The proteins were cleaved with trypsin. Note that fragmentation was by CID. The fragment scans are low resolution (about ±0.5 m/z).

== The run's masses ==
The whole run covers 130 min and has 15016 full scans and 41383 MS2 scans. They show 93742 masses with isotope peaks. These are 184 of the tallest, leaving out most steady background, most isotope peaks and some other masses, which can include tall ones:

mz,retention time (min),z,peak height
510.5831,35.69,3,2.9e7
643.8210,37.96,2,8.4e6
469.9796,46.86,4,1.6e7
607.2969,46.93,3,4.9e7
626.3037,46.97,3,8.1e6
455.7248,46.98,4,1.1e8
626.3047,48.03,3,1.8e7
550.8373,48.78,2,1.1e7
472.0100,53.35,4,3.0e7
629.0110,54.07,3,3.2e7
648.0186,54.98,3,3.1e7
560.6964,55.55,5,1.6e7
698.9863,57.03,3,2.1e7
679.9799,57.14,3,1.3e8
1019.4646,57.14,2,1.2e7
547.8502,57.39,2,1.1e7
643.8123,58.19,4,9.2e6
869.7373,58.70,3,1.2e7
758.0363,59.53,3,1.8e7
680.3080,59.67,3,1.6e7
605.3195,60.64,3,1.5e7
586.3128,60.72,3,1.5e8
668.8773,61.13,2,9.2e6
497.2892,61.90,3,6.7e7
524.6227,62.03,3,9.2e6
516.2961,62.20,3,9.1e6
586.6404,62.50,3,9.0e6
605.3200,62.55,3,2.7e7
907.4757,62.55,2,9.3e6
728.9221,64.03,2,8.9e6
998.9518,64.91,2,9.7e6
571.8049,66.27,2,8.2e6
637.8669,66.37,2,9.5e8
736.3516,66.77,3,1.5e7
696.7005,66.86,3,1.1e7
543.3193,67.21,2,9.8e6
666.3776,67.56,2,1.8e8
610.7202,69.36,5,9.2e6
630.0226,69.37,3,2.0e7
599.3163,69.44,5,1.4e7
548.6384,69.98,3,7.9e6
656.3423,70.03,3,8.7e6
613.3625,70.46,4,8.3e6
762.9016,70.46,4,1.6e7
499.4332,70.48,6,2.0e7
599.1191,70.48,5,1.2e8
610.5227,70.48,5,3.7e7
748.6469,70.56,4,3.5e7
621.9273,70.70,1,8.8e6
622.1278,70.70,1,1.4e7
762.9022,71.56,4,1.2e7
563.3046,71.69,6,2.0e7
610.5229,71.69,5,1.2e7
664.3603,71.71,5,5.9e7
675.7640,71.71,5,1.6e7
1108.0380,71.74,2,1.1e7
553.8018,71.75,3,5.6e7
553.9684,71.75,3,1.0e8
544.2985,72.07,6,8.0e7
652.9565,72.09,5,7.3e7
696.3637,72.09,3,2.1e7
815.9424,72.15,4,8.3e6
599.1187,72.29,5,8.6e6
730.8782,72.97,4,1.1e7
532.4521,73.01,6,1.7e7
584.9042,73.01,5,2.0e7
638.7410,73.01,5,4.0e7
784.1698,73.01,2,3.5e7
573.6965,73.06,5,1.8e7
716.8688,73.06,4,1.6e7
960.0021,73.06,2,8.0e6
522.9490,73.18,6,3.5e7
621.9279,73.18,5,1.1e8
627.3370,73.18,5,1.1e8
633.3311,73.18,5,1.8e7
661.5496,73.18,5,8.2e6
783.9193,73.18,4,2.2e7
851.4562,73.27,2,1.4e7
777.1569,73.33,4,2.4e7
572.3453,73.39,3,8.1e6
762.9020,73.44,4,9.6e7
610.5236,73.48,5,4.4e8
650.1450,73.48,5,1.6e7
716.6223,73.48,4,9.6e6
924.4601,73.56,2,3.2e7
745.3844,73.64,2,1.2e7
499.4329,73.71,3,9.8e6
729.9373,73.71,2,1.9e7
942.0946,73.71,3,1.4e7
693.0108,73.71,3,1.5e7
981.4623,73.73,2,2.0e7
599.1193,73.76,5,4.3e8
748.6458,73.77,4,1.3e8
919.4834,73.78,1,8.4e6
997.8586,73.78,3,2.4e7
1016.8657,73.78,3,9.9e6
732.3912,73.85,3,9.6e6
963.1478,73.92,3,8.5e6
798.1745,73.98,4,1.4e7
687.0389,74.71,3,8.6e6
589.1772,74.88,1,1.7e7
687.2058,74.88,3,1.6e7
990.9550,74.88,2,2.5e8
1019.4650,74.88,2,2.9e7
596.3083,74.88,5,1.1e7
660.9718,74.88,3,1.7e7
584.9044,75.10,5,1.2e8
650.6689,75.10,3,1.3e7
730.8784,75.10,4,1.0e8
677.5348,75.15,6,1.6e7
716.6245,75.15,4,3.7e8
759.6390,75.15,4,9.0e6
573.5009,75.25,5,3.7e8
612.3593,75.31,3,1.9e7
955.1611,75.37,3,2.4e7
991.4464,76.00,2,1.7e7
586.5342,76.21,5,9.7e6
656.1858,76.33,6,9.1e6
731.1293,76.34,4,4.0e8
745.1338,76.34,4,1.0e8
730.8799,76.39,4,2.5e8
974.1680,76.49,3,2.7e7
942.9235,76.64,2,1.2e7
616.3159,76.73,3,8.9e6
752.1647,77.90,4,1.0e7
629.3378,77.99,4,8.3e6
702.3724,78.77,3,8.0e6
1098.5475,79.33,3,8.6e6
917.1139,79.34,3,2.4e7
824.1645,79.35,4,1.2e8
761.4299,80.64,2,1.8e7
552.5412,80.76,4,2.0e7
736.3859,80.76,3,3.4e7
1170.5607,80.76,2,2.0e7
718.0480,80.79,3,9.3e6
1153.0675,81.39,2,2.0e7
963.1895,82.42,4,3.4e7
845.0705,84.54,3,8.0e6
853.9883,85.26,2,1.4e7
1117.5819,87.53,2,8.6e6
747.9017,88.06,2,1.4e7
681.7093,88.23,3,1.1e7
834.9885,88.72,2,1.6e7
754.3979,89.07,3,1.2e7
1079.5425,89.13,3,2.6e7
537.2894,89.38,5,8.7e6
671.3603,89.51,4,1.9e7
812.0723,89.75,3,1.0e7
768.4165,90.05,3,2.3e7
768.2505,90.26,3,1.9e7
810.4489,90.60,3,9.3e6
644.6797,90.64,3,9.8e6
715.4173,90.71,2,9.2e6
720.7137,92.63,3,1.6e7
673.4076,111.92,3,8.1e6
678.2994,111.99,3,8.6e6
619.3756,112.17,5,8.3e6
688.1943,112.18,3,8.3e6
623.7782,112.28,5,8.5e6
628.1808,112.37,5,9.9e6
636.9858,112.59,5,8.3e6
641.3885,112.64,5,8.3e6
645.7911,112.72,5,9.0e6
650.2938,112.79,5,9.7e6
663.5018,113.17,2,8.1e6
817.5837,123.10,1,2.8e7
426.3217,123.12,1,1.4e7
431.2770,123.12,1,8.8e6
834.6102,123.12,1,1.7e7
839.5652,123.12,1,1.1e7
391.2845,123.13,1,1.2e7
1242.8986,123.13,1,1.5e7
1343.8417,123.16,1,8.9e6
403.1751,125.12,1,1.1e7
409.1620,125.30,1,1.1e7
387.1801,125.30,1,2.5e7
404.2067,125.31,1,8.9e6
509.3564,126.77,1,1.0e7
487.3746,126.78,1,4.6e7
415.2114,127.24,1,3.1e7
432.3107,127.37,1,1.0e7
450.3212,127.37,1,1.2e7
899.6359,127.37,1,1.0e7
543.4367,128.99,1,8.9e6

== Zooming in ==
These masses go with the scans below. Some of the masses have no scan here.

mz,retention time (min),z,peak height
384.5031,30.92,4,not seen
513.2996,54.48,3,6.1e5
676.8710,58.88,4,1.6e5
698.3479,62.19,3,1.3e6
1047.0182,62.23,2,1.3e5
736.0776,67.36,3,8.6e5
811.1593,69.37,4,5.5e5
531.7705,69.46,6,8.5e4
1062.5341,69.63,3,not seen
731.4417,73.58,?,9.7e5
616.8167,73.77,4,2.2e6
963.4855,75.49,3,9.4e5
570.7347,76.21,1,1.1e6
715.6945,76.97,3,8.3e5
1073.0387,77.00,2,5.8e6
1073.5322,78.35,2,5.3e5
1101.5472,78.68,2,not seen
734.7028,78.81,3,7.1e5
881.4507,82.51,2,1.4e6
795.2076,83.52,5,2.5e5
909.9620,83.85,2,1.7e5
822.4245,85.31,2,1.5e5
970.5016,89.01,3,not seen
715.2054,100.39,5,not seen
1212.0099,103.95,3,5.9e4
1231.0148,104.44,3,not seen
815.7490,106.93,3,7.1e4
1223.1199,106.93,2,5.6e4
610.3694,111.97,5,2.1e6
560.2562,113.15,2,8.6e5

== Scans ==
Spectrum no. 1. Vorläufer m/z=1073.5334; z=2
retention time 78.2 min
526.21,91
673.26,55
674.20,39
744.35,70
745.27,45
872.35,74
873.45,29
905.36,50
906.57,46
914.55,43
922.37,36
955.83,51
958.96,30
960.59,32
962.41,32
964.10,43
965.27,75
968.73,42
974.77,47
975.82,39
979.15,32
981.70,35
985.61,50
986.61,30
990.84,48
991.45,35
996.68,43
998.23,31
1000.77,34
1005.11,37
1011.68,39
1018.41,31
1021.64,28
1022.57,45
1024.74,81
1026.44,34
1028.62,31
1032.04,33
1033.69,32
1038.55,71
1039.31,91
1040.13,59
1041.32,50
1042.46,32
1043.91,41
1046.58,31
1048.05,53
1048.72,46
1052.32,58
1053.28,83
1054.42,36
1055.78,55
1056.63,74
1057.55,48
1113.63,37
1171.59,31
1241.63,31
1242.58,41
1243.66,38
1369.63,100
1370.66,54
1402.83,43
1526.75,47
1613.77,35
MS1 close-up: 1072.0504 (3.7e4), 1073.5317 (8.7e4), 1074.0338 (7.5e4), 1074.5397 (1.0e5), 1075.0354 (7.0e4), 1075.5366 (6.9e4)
Peak identities: y4 at 526.21 | y7 at 872.35 | y6 at 744.35 | y5 at 673.26 | y11 at 1370.66 | y8 at 985.61 | b9 at 905.36 | y13 at 1526.75 | y9 at 1113.63 | y14 at 1613.77 | y10 at 1241.63 | y8 iso1 at 986.61 | y7 iso1 at 873.45
Candidate: FANSLSGVQ[+0.9840]QQLQAFSTYR
Estimated confidence: 0.80
Alternative assignments: FANSLSGVQQ[+0.9840]QLQAFSTYR (prob. 0.15)
These differ only in where the modification sits.

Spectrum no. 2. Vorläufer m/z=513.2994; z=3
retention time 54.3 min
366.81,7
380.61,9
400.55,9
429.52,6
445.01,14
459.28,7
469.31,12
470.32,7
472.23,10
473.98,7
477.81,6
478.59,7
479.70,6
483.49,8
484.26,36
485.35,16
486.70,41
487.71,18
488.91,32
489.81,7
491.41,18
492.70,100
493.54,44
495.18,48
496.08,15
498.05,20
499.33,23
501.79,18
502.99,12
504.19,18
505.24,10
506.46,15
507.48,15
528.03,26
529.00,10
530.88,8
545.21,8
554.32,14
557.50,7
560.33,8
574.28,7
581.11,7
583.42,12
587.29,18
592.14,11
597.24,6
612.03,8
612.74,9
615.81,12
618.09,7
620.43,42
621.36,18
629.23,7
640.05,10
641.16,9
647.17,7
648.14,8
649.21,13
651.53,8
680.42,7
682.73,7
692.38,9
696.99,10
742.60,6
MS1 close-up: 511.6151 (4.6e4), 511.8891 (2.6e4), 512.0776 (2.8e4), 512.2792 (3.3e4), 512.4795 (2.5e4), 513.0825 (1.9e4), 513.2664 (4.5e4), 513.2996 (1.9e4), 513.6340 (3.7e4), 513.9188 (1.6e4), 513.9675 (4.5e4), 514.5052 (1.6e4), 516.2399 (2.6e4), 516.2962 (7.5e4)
Peak identities: no ion series assigned
Candidate: unassigned

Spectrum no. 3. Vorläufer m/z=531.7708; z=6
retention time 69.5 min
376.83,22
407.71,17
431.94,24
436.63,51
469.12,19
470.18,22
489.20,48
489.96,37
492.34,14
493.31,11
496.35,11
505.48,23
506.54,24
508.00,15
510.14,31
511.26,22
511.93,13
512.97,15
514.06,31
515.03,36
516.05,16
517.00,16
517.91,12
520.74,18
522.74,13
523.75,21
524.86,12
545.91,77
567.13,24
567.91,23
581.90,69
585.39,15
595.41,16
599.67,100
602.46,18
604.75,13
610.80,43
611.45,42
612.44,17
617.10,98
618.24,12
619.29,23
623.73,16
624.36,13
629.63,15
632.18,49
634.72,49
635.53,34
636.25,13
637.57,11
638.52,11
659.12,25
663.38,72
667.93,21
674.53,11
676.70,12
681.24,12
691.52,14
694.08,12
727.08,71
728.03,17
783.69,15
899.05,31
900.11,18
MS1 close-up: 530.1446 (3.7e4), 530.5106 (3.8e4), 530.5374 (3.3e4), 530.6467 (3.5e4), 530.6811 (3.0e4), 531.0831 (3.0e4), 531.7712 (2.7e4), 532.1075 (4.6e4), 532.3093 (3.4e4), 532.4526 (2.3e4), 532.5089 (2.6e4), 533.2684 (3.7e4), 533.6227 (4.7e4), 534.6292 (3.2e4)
Peak identities: no ion series assigned
Candidate: no peptide assigned

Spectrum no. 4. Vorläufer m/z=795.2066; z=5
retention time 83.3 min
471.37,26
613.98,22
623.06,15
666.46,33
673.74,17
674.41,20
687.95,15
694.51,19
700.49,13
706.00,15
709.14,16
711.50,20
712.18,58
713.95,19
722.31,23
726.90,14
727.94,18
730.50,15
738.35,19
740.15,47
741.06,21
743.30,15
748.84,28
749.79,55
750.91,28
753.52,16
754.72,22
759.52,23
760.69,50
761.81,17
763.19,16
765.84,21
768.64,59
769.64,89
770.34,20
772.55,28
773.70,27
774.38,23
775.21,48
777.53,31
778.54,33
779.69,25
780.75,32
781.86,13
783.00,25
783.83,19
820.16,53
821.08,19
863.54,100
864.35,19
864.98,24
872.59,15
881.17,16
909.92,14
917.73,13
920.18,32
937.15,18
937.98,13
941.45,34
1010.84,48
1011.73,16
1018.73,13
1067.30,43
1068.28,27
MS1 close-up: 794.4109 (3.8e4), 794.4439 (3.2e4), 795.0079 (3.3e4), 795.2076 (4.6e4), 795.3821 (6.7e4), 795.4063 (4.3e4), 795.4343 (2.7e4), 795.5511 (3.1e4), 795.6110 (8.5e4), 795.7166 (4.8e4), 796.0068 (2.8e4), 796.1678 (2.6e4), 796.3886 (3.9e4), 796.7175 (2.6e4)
Peak identities: no ion series assigned
Candidate: no reliable match

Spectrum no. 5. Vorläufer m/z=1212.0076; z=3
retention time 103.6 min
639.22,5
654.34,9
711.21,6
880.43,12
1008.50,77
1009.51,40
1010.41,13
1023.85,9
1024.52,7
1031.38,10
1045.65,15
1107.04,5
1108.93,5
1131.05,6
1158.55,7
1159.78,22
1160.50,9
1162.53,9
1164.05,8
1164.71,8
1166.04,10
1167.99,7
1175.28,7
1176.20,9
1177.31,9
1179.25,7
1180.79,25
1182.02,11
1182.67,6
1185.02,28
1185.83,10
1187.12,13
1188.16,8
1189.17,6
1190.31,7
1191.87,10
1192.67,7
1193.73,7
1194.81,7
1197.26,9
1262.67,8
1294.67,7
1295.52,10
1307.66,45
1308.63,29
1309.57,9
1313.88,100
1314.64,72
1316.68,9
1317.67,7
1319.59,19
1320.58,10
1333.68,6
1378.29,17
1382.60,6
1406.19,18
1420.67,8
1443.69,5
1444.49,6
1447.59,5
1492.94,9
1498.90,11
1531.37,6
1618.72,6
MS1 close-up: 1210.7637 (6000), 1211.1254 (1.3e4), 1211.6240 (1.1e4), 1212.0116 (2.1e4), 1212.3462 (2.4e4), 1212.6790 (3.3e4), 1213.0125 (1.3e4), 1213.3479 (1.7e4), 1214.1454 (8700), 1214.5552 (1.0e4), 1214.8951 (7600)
Peak identities: y25 2+ or b25 2+ at 1313.88 | y9 or b9 at 1008.50 | y12 at 1307.66 | y12 iso1 at 1308.63 | y22 2+ at 1159.78 | b8 at 880.43 | y19 2+ at 1023.85 | b12 at 1316.68 | y12 2+ at 654.34 | y13 at 1420.67 | b22 2+ at 1164.05 | b12 iso1 at 1317.67 | b6 at 639.22
Candidate: LLPMAIQIQPPNPSSPAPTLFLPSDPPLAWLLAK
Estimated confidence: 0.60

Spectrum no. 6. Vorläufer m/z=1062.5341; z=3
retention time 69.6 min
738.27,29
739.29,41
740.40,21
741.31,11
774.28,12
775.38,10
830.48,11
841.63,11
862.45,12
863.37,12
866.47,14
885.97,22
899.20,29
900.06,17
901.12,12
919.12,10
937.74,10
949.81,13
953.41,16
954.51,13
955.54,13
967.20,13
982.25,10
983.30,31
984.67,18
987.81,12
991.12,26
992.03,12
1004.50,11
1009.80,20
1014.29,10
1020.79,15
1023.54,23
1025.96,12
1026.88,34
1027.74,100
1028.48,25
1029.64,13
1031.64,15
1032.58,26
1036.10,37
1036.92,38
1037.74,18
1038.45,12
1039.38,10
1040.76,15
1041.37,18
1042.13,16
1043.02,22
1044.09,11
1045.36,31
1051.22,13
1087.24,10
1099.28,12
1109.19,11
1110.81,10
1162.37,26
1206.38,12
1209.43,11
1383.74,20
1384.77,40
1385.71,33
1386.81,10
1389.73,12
Peak identities: no ion series assigned
Candidate: unidentified

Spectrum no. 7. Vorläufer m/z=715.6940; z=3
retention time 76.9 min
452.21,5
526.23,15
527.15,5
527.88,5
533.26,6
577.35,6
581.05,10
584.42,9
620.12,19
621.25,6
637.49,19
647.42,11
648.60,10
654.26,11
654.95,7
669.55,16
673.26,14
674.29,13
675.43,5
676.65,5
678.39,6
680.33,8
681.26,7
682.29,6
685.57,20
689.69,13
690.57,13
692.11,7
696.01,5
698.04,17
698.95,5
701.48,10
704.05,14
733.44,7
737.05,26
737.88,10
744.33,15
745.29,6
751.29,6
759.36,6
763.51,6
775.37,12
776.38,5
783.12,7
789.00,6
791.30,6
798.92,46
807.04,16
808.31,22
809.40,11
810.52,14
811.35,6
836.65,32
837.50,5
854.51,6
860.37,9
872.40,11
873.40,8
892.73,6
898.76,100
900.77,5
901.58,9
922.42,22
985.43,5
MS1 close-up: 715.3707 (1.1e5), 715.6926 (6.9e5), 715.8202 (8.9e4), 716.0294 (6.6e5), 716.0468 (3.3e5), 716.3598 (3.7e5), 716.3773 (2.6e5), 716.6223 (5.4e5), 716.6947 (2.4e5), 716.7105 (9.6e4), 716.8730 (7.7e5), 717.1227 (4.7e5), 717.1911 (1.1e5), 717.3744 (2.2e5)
Peak identities: b14 2+ at 737.05 | y11 2+ at 685.57 | b12 2+ at 637.49 | y14 2+ at 807.04 | y6 at 744.33 | y4 at 526.23 | b15 2+ at 810.52 | y5 at 673.26 | y7 at 872.40 | b13 2+ at 701.48 | b11 2+ at 581.05 | y7 iso1 at 873.40 | y6 iso1 at 745.29 | y13 2+ at 763.51 | b8-NH3 at 759.36 | b5 at 533.26 | y4 iso1 at 527.15 | y8 at 985.43
Candidate: FANSLSGVQQQLQAFSTYR
Estimated confidence: 0.99

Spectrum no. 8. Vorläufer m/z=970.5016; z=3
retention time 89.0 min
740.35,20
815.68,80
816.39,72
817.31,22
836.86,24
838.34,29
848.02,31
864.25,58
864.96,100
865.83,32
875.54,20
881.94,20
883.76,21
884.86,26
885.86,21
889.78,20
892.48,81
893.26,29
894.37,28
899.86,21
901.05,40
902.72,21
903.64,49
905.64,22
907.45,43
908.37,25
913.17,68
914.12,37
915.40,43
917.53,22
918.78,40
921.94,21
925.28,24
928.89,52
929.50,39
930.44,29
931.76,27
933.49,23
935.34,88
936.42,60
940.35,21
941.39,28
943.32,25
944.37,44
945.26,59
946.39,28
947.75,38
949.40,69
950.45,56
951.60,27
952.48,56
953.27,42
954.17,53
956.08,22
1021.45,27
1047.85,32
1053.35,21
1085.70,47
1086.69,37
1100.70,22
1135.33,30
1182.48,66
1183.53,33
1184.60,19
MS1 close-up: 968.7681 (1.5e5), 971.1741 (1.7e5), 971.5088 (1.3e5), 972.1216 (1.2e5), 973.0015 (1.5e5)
Peak identities: y8 at 816.39 | b11 at 1182.48 | y17 2+ at 928.89 | y20 2+ at 1085.70 | y9 at 929.50 | b11 iso1 at 1183.53 | b19 2+ at 1047.85 | y21 2+ at 1135.33 | y9 iso1 at 930.44 | b17 2+ at 941.39 | y19 2+ at 1021.45 | y8 iso1 at 817.31 | b7 at 740.35
Candidate: AEITLLVQGQEPPGFWDVLGGEPSEIK
Estimated confidence: 0.90

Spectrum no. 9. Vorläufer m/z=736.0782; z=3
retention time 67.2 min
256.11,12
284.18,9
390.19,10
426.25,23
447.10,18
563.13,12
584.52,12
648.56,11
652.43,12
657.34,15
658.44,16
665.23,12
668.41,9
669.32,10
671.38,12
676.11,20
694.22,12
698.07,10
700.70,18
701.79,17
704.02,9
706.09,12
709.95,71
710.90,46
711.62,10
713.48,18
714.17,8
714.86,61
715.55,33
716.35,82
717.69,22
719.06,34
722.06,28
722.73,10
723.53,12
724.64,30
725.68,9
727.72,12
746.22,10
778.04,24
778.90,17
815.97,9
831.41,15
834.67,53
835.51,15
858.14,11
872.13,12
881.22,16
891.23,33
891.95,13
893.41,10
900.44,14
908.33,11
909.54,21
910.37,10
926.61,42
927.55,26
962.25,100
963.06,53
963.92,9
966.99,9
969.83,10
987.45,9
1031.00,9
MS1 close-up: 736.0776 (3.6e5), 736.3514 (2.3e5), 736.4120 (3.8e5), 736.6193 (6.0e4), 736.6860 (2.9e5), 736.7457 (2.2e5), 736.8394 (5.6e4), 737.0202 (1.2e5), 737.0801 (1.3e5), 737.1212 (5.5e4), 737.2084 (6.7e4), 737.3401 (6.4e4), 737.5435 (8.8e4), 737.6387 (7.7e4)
Peak identities: y19 2+ at 962.25 | y16 2+ at 834.67 | y18 2+ at 926.61 | y17 2+ at 891.23 | y15 2+ at 778.04 | b4 at 426.25 | y14 2+ at 713.48 | b6 at 652.43 | a2 at 256.11 | y11 2+ at 563.13 | b2 at 284.18
Candidate: [+57.0215]-LLAALLEDEGGNGRPLLQAAK
Estimated confidence: 0.25

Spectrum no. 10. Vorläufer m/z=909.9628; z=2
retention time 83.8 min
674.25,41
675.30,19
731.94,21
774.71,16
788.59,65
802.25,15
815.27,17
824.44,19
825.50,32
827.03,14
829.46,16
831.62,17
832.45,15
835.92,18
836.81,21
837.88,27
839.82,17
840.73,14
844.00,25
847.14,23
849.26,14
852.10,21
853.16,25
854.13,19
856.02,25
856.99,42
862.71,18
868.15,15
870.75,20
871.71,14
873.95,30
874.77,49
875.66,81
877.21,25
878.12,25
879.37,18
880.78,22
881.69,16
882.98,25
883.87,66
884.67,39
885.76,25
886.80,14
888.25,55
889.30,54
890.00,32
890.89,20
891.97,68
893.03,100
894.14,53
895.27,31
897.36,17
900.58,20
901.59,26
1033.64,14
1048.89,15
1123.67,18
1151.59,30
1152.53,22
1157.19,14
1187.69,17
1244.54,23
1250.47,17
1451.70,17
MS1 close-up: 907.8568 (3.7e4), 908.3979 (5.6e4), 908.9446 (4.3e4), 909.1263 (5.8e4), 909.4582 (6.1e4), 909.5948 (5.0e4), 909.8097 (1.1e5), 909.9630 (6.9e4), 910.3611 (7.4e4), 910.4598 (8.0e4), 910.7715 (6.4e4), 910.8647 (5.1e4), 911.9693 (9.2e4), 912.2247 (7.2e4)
Peak identities: no ion series assigned
Candidate: unassigned

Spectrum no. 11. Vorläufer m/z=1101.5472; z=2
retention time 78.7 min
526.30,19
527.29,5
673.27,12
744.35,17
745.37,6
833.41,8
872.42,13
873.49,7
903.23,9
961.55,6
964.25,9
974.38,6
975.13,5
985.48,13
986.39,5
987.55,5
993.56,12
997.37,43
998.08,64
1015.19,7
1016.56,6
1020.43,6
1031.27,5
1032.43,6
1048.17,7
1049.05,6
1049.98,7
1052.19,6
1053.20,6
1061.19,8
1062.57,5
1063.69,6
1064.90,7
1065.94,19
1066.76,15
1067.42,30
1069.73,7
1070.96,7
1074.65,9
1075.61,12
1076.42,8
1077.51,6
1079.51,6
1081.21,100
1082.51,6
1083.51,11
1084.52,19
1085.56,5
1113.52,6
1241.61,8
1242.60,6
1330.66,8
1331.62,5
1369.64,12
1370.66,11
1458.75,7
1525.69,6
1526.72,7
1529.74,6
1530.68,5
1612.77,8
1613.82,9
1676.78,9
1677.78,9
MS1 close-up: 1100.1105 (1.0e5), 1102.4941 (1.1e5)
Compared with scan 7, this peptide measures about 57.02 Da heavier. Shared peaks include scan 7's y4, y5, y6, y7 and y8.
Peak identities: y4 at 526.30 | y6 at 744.35 | y8 at 985.48 | y7 at 872.42 | y11 at 1369.64 | y5 at 673.27 | y11 iso1 at 1370.66 | y17 2+ at 964.25 | b15 iso1 at 1677.78 | b15 at 1676.78 | y14 iso1 at 1613.82 | b12 at 1330.66 | y10 at 1241.61 | y14 at 1612.77 | b8 at 833.41 | b13 at 1458.75 | y7 iso1 at 873.49 | y13 iso1 at 1526.72 | y9 at 1113.52 | y13 at 1525.69 | y6 iso1 at 745.37 | b14 at 1529.74 | b9 at 961.55 | y10 iso1 at 1242.60 | y8 iso1 at 986.39 | b14 iso1 at 1530.68 | y4 iso1 at 527.29 | b12 iso1 at 1331.62
Candidate: [+57.0215]-FANSLSGVQQQLQAFSTYR
Estimated confidence: 0.70

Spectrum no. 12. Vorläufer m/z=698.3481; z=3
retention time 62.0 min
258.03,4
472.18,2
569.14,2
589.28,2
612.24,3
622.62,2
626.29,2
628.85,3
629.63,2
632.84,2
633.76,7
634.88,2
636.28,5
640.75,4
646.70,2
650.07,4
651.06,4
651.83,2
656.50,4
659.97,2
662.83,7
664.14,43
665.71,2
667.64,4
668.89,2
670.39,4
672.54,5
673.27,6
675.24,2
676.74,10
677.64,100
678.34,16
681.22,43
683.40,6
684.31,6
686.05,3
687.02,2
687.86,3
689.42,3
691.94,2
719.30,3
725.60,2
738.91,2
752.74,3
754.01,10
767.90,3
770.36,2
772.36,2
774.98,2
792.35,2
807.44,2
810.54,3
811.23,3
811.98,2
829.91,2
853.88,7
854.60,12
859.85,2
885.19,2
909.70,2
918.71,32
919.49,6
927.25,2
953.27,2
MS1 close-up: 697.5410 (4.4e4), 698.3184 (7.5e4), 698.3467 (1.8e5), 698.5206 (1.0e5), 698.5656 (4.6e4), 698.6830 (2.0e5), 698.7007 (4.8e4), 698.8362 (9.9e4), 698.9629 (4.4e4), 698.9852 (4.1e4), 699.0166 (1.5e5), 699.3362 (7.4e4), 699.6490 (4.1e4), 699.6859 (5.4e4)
Peak identities: y15 2+ at 918.71 | y12 2+ at 754.01 | b2 at 258.03 | y13 2+ at 810.54 | y11 2+ at 689.42
Candidate: AWESLEEAEYQRELALR
Estimated confidence: 0.99

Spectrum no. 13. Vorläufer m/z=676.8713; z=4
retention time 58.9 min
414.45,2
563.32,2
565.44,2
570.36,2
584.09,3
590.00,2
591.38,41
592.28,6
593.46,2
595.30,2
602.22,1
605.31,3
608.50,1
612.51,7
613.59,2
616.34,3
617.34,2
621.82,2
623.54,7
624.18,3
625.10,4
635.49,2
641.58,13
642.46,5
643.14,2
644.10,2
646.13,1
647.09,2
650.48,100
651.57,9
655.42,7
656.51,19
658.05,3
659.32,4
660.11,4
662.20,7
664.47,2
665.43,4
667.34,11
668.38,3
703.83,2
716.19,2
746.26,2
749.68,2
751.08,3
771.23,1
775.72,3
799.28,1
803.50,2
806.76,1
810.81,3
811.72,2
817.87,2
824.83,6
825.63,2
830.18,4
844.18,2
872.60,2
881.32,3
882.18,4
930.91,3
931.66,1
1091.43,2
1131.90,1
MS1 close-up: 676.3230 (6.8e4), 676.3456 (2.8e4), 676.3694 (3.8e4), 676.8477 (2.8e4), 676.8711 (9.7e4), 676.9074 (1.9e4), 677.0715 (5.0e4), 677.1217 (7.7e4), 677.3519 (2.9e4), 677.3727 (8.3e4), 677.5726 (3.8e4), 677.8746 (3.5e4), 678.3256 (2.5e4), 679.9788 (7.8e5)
Peak identities: b5-H2O at 565.44
Candidate: RIVITGDADIDHDQVLVQAIK[+57.0215]EAK
Estimated confidence: 0.15
Alternative assignments: RIVITGDADIDHDQVLVQAIKE[+57.0215]AK (prob. 0.15)
These differ only in where the modification sits.

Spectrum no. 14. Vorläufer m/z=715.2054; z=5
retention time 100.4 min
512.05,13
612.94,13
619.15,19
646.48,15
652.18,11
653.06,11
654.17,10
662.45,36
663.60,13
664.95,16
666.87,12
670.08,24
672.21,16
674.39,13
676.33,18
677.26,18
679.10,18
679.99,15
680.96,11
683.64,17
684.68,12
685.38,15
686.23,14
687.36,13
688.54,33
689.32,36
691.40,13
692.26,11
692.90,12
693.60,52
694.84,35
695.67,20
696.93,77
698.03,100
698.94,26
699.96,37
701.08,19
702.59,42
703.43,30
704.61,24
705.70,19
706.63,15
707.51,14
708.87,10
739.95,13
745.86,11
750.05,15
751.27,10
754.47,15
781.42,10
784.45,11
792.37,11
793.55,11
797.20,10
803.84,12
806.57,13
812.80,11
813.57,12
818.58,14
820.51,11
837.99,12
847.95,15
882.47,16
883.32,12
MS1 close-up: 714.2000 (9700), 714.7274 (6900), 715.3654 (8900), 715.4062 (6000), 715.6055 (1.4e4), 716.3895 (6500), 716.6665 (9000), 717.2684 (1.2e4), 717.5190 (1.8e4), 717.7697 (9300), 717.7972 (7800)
Peak identities: y13 2+ at 698.03 | y12 2+ at 662.45 | b6 at 672.21 | y16 2+ at 882.47
Candidate: LNDSNKILVQQTLNILQQLAVAMGANIRQHVK picked at isotope +1
Estimated confidence: 0.90

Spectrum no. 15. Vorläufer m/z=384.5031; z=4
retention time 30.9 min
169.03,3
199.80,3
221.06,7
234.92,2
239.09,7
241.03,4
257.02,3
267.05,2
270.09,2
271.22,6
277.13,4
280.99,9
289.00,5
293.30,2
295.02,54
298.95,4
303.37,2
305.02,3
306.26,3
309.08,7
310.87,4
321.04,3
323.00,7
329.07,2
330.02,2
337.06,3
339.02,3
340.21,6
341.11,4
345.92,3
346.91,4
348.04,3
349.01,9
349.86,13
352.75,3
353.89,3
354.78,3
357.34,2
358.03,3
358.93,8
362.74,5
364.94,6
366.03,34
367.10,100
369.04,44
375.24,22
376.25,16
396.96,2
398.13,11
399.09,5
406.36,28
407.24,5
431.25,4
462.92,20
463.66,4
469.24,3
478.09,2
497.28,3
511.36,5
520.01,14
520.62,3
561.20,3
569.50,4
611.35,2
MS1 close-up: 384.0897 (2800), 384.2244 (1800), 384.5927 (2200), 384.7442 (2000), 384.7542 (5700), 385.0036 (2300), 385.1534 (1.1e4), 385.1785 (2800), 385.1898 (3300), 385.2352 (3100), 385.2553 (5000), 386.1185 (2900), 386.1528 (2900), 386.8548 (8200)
Peak identities: y7 2+ at 406.36 | y8 2+ at 462.92 | y9 2+ at 520.01 | y6 2+ at 349.86 | b3 at 398.13 | b4 at 497.28 | b5 at 611.35
Candidate: RLQVNILVKPARK
Estimated confidence: 0.98

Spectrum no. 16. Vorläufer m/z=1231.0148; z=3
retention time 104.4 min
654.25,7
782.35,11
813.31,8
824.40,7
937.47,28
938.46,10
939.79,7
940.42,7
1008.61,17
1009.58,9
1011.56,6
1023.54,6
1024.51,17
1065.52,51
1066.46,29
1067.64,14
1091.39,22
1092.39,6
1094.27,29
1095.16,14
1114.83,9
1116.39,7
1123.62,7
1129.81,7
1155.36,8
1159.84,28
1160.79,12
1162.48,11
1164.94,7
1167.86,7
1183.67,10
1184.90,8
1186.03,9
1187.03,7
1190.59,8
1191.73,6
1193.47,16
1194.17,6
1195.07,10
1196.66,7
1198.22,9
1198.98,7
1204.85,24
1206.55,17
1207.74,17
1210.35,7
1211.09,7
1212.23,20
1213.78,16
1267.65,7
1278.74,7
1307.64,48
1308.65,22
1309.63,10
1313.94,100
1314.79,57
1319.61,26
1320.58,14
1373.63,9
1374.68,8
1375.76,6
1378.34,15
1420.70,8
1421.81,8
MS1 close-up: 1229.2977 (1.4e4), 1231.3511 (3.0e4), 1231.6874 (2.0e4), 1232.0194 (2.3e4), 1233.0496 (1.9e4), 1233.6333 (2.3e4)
Peak identities: y25 2+ at 1313.94 | b9 at 1065.52 | y12 at 1307.64 | b9 iso1 at 1066.46 | b8 at 937.47 | y22 2+ at 1159.84 | y12 iso1 at 1308.65 | y9 at 1008.61 | y23-H2O 2+ at 1207.74 | y19 2+ at 1024.51 | b10 at 1162.48 | b8 iso1 at 938.46 | b22-H2O 2+ at 1183.67 | b12 at 1373.63 | y9 iso1 at 1009.58 | b12 iso1 at 1374.68 | y13 iso1 at 1421.81 | y13 at 1420.70 | y10 at 1123.62 | b7 at 824.40 | y12 2+ at 654.25
Candidate: [+57.0215]-LLPMAIQIQPPNPSSPAPTLFLPSDPPLAWLLAK
Estimated confidence: 0.30

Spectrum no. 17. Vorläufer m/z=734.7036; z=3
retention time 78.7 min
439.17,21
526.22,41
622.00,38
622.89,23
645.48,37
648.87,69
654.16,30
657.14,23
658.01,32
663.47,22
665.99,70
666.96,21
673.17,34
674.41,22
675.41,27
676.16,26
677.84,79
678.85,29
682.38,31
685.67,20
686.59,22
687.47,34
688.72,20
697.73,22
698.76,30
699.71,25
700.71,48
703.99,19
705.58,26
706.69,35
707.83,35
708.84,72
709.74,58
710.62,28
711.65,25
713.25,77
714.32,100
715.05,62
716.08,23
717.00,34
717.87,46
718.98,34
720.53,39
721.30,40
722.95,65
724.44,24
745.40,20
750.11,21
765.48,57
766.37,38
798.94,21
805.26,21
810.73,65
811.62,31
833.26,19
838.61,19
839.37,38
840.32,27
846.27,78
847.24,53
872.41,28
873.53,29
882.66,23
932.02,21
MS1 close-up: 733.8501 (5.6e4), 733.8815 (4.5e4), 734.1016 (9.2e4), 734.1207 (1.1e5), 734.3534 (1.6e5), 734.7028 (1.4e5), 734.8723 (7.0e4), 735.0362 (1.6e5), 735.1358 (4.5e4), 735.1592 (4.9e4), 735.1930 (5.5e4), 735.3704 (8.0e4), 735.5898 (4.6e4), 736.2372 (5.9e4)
Peak identities: b12 2+ at 665.99 | b14 2+ at 765.48 | y4 at 526.22 | y5 at 673.17 | y7 at 872.41 | b16 2+ at 882.66 | y3 at 439.17 | y11 2+ at 685.67 | b8 at 833.26
Candidate: [+57.0215]-FANSLSGVQQQLQAFSTYR
Estimated confidence: 0.40

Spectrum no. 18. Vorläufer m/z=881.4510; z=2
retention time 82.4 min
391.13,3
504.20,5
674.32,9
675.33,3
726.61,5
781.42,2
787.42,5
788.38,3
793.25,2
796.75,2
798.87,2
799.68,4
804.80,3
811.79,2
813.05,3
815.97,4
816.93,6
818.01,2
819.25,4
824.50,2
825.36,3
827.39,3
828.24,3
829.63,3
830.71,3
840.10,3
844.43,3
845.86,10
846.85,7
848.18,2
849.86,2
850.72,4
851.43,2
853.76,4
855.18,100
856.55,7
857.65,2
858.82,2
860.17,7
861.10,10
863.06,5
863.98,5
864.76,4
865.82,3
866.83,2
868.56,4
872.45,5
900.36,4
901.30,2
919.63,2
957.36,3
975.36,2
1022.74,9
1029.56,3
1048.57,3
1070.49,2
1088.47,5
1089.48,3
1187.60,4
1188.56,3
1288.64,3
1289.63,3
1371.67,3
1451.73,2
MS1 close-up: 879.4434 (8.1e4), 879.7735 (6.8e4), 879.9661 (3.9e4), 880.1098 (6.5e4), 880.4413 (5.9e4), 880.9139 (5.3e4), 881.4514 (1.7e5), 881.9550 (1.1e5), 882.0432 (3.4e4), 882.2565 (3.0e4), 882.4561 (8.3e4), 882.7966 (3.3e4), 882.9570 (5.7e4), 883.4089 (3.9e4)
Peak identities: y6 at 674.32 | y7 at 787.42 | b9 at 1088.47 | y4 at 504.20 | y11 at 1187.60 | b8-H2O at 957.36 | y6 iso1 at 675.33 | y7 iso1 at 788.38 | y12 at 1288.64 | b12 at 1371.67 | y11 iso1 at 1188.56 | y9 at 1029.56 | y12 iso1 at 1289.63 | b9 iso1 at 1089.48 | y3 at 391.13 | b9-H2O at 1070.49 | b8 at 975.36 | y13 at 1451.73
Candidate: YFYTGTEILGLIDEK
Estimated confidence: 0.99

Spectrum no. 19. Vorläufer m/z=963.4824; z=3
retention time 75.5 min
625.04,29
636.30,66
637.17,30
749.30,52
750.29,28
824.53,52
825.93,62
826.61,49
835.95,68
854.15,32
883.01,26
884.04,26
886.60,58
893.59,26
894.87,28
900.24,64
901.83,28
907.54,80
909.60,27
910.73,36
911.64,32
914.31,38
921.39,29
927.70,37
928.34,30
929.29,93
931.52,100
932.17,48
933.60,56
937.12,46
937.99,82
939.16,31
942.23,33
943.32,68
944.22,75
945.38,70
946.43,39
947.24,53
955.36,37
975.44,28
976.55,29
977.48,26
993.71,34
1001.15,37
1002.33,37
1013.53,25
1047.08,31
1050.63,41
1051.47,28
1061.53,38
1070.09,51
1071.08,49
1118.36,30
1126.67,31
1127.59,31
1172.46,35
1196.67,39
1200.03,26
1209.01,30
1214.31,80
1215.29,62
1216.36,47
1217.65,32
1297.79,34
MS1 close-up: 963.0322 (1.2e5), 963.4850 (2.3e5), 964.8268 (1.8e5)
Peak identities: y16 2+ at 944.22 | b14 2+ at 835.95 | y5 at 636.30 | b15 2+ at 900.24 | y15 2+ at 886.60 | y6 at 749.30 | b18 2+ at 1070.09 | y18 2+ at 1050.63 | y20 2+ at 1172.46 | y17 2+ at 993.71 | y10 at 1217.65 | b19 2+ at 1126.67 | y5 iso1 at 637.17 | y8 at 976.55 | y6 iso1 at 750.29 | b17 2+ at 1013.53
Candidate: FFYSDQNVDSRDPVQLNLLYVQAR picked at isotope +1
Estimated confidence: 0.80

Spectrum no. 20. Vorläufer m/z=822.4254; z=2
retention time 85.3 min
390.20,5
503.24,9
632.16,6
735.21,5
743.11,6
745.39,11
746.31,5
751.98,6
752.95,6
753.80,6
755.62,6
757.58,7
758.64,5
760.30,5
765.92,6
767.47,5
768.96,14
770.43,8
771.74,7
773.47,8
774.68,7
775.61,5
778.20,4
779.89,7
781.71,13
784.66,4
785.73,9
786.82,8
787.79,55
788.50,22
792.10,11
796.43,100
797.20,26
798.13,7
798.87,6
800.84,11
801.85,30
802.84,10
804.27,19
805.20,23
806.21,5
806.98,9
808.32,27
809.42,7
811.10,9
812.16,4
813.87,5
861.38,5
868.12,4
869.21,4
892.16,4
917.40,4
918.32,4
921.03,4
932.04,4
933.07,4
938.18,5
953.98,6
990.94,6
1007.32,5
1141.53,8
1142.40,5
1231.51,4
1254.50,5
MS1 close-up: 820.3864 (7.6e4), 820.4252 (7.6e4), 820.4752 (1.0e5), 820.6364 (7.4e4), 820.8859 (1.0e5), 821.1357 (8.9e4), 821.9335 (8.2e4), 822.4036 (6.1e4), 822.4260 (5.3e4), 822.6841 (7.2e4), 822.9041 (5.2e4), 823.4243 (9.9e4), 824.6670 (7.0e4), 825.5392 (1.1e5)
Peak identities: y6 at 745.39 | y4 at 503.24 | b7 at 770.43 | b10 at 1141.53 | y5 at 632.16 | b11 at 1254.50 | y3 at 390.20 | b10 iso1 at 1142.40 | y6 iso1 at 746.31 | y10 at 1231.51
Candidate: DALIDELELELDQK
Estimated confidence: 0.90

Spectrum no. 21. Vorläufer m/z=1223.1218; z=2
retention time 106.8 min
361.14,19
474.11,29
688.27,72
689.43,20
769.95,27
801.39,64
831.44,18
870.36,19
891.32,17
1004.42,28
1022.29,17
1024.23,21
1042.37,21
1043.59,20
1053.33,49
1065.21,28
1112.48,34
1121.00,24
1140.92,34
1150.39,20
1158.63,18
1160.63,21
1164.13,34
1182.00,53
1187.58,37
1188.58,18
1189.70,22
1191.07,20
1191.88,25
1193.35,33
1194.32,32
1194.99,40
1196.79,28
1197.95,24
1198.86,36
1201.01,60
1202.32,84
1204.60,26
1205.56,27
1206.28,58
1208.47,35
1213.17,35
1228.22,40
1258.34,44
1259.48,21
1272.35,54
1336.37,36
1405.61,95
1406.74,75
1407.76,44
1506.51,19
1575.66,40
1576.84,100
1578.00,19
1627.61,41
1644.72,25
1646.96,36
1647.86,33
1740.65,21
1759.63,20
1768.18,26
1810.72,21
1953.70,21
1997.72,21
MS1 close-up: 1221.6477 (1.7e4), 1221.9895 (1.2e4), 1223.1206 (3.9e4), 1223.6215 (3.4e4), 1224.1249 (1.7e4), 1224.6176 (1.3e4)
Peak identities: y12 at 1405.61 | y12 iso1 at 1406.74 | y6 at 688.27 | y7 at 801.39 | y11 at 1258.34 | y14 at 1575.66 | b12 at 1187.58 | y15 at 1646.96 | y15 iso1 at 1647.86 | y4 at 474.11 | y19 2+ at 1065.21 | b16 at 1644.72 | b21 2+ at 1121.00 | b19-H2O at 1953.70 | y11 iso1 at 1259.48 | b17-NH3 at 1740.65 | y9 at 1042.37 | y18 at 1997.72 | y6 iso1 at 689.43 | y3 at 361.14 | b9 at 870.36 | b12 iso1 at 1188.58 | b11-H2O at 1022.29
Candidate: SSAAMSTYAGIFTDQLLTLLRGE
Estimated confidence: 0.99

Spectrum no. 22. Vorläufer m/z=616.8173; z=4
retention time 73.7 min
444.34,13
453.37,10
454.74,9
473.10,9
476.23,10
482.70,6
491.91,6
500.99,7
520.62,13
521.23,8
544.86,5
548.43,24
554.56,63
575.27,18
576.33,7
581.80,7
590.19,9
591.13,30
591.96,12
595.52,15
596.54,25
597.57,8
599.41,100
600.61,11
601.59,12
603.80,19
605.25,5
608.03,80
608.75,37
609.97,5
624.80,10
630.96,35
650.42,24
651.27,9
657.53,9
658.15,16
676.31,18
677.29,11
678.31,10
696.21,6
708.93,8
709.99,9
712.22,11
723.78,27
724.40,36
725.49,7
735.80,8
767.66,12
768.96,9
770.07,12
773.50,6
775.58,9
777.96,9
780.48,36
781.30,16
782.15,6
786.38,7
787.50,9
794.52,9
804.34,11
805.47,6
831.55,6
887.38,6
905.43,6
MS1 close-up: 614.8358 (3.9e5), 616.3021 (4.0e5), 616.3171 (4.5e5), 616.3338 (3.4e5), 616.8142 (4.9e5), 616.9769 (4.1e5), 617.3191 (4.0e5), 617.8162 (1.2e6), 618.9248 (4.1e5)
Peak identities: b14 3+ at 554.56 | b13 2+ at 780.48 | b16 3+ at 630.96 | b12 2+ at 723.78 | b11 2+ at 650.42 | y5 at 575.27 | y6 at 676.31 | y7 at 804.34 | y4 at 476.23 | b8 2+ at 454.74 | y5 iso1 at 576.33 | y7-H2O at 786.38 | y8-H2O at 887.38 | y7 iso1 at 805.47 | y8 at 905.43
Candidate: NERGHSNIYEVFLTQTVDTLK
Estimated confidence: 0.99

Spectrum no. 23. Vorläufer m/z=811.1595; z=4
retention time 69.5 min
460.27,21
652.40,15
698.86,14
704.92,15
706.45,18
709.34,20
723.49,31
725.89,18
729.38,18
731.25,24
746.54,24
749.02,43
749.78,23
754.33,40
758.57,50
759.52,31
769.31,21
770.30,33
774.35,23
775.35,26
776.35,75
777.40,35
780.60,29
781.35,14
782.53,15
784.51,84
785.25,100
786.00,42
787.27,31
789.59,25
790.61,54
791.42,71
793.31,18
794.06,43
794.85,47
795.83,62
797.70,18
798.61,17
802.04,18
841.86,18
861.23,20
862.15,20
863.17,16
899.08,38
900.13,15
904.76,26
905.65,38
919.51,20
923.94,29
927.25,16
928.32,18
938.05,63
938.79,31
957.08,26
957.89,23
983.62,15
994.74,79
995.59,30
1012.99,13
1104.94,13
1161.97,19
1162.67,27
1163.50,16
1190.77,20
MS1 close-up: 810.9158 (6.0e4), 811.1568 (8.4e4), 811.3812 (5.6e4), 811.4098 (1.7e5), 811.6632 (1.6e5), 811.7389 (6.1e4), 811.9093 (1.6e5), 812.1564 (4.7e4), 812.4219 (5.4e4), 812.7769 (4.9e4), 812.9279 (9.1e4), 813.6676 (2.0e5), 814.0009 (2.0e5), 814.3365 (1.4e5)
Peak identities: y26 3+ at 994.74 | y21 3+ at 791.42 | b14 2+ at 899.08 | y14 2+ at 723.49 | y25 3+ at 957.08 | b6 at 774.35 | y6 at 709.34 | y8 at 919.51 | b20 2+ at 1161.97 | y5 at 652.40 | y15 2+ at 781.35
Candidate: FILREDPAYLHYYDPAGGEDPLGAVH[+57.0215]LR
Estimated confidence: 0.35

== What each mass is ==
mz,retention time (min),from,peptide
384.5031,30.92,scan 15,RLQVNILVKPARK
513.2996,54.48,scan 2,unassigned
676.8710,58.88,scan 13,RIVITGDADIDHDQVLVQAIK[+57.0215]EAK (only a guess)
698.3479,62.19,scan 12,AWESLEEAEYQRELALR
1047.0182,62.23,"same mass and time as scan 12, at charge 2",AWESLEEAEYQRELALR
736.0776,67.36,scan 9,[+57.0215]-LLAALLEDEGGNGRPLLQAAK (only a guess)
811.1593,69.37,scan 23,FILREDPAYLHYYDPAGGEDPLGAVH[+57.0215]LR (only a guess)
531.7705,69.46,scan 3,unassigned
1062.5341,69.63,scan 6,unassigned
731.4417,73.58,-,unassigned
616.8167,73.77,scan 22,NERGHSNIYEVFLTQTVDTLK
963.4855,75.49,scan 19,FFYSDQNVDSRDPVQLNLLYVQAR picked at isotope +1 (uncertain)
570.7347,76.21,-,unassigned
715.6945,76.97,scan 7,FANSLSGVQQQLQAFSTYR
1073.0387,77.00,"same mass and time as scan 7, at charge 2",FANSLSGVQQQLQAFSTYR
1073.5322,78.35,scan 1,FANSLSGVQ[+0.9840]QQLQAFSTYR (site uncertain)
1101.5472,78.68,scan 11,[+57.0215]-FANSLSGVQQQLQAFSTYR (uncertain)
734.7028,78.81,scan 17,[+57.0215]-FANSLSGVQQQLQAFSTYR (only a guess)
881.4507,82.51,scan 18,YFYTGTEILGLIDEK
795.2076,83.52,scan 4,unassigned
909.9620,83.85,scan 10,unassigned
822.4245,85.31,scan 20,DALIDELELELDQK
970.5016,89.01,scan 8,AEITLLVQGQEPPGFWDVLGGEPSEIK
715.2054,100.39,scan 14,LNDSNKILVQQTLNILQQLAVAMGANIRQHVK picked at isotope +1
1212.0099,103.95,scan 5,LLPMAIQIQPPNPSSPAPTLFLPSDPPLAWLLAK (uncertain)
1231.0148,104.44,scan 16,[+57.0215]-LLPMAIQIQPPNPSSPAPTLFLPSDPPLAWLLAK (only a guess)
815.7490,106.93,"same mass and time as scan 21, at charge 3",SSAAMSTYAGIFTDQLLTLLRGE
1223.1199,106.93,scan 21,SSAAMSTYAGIFTDQLLTLLRGE
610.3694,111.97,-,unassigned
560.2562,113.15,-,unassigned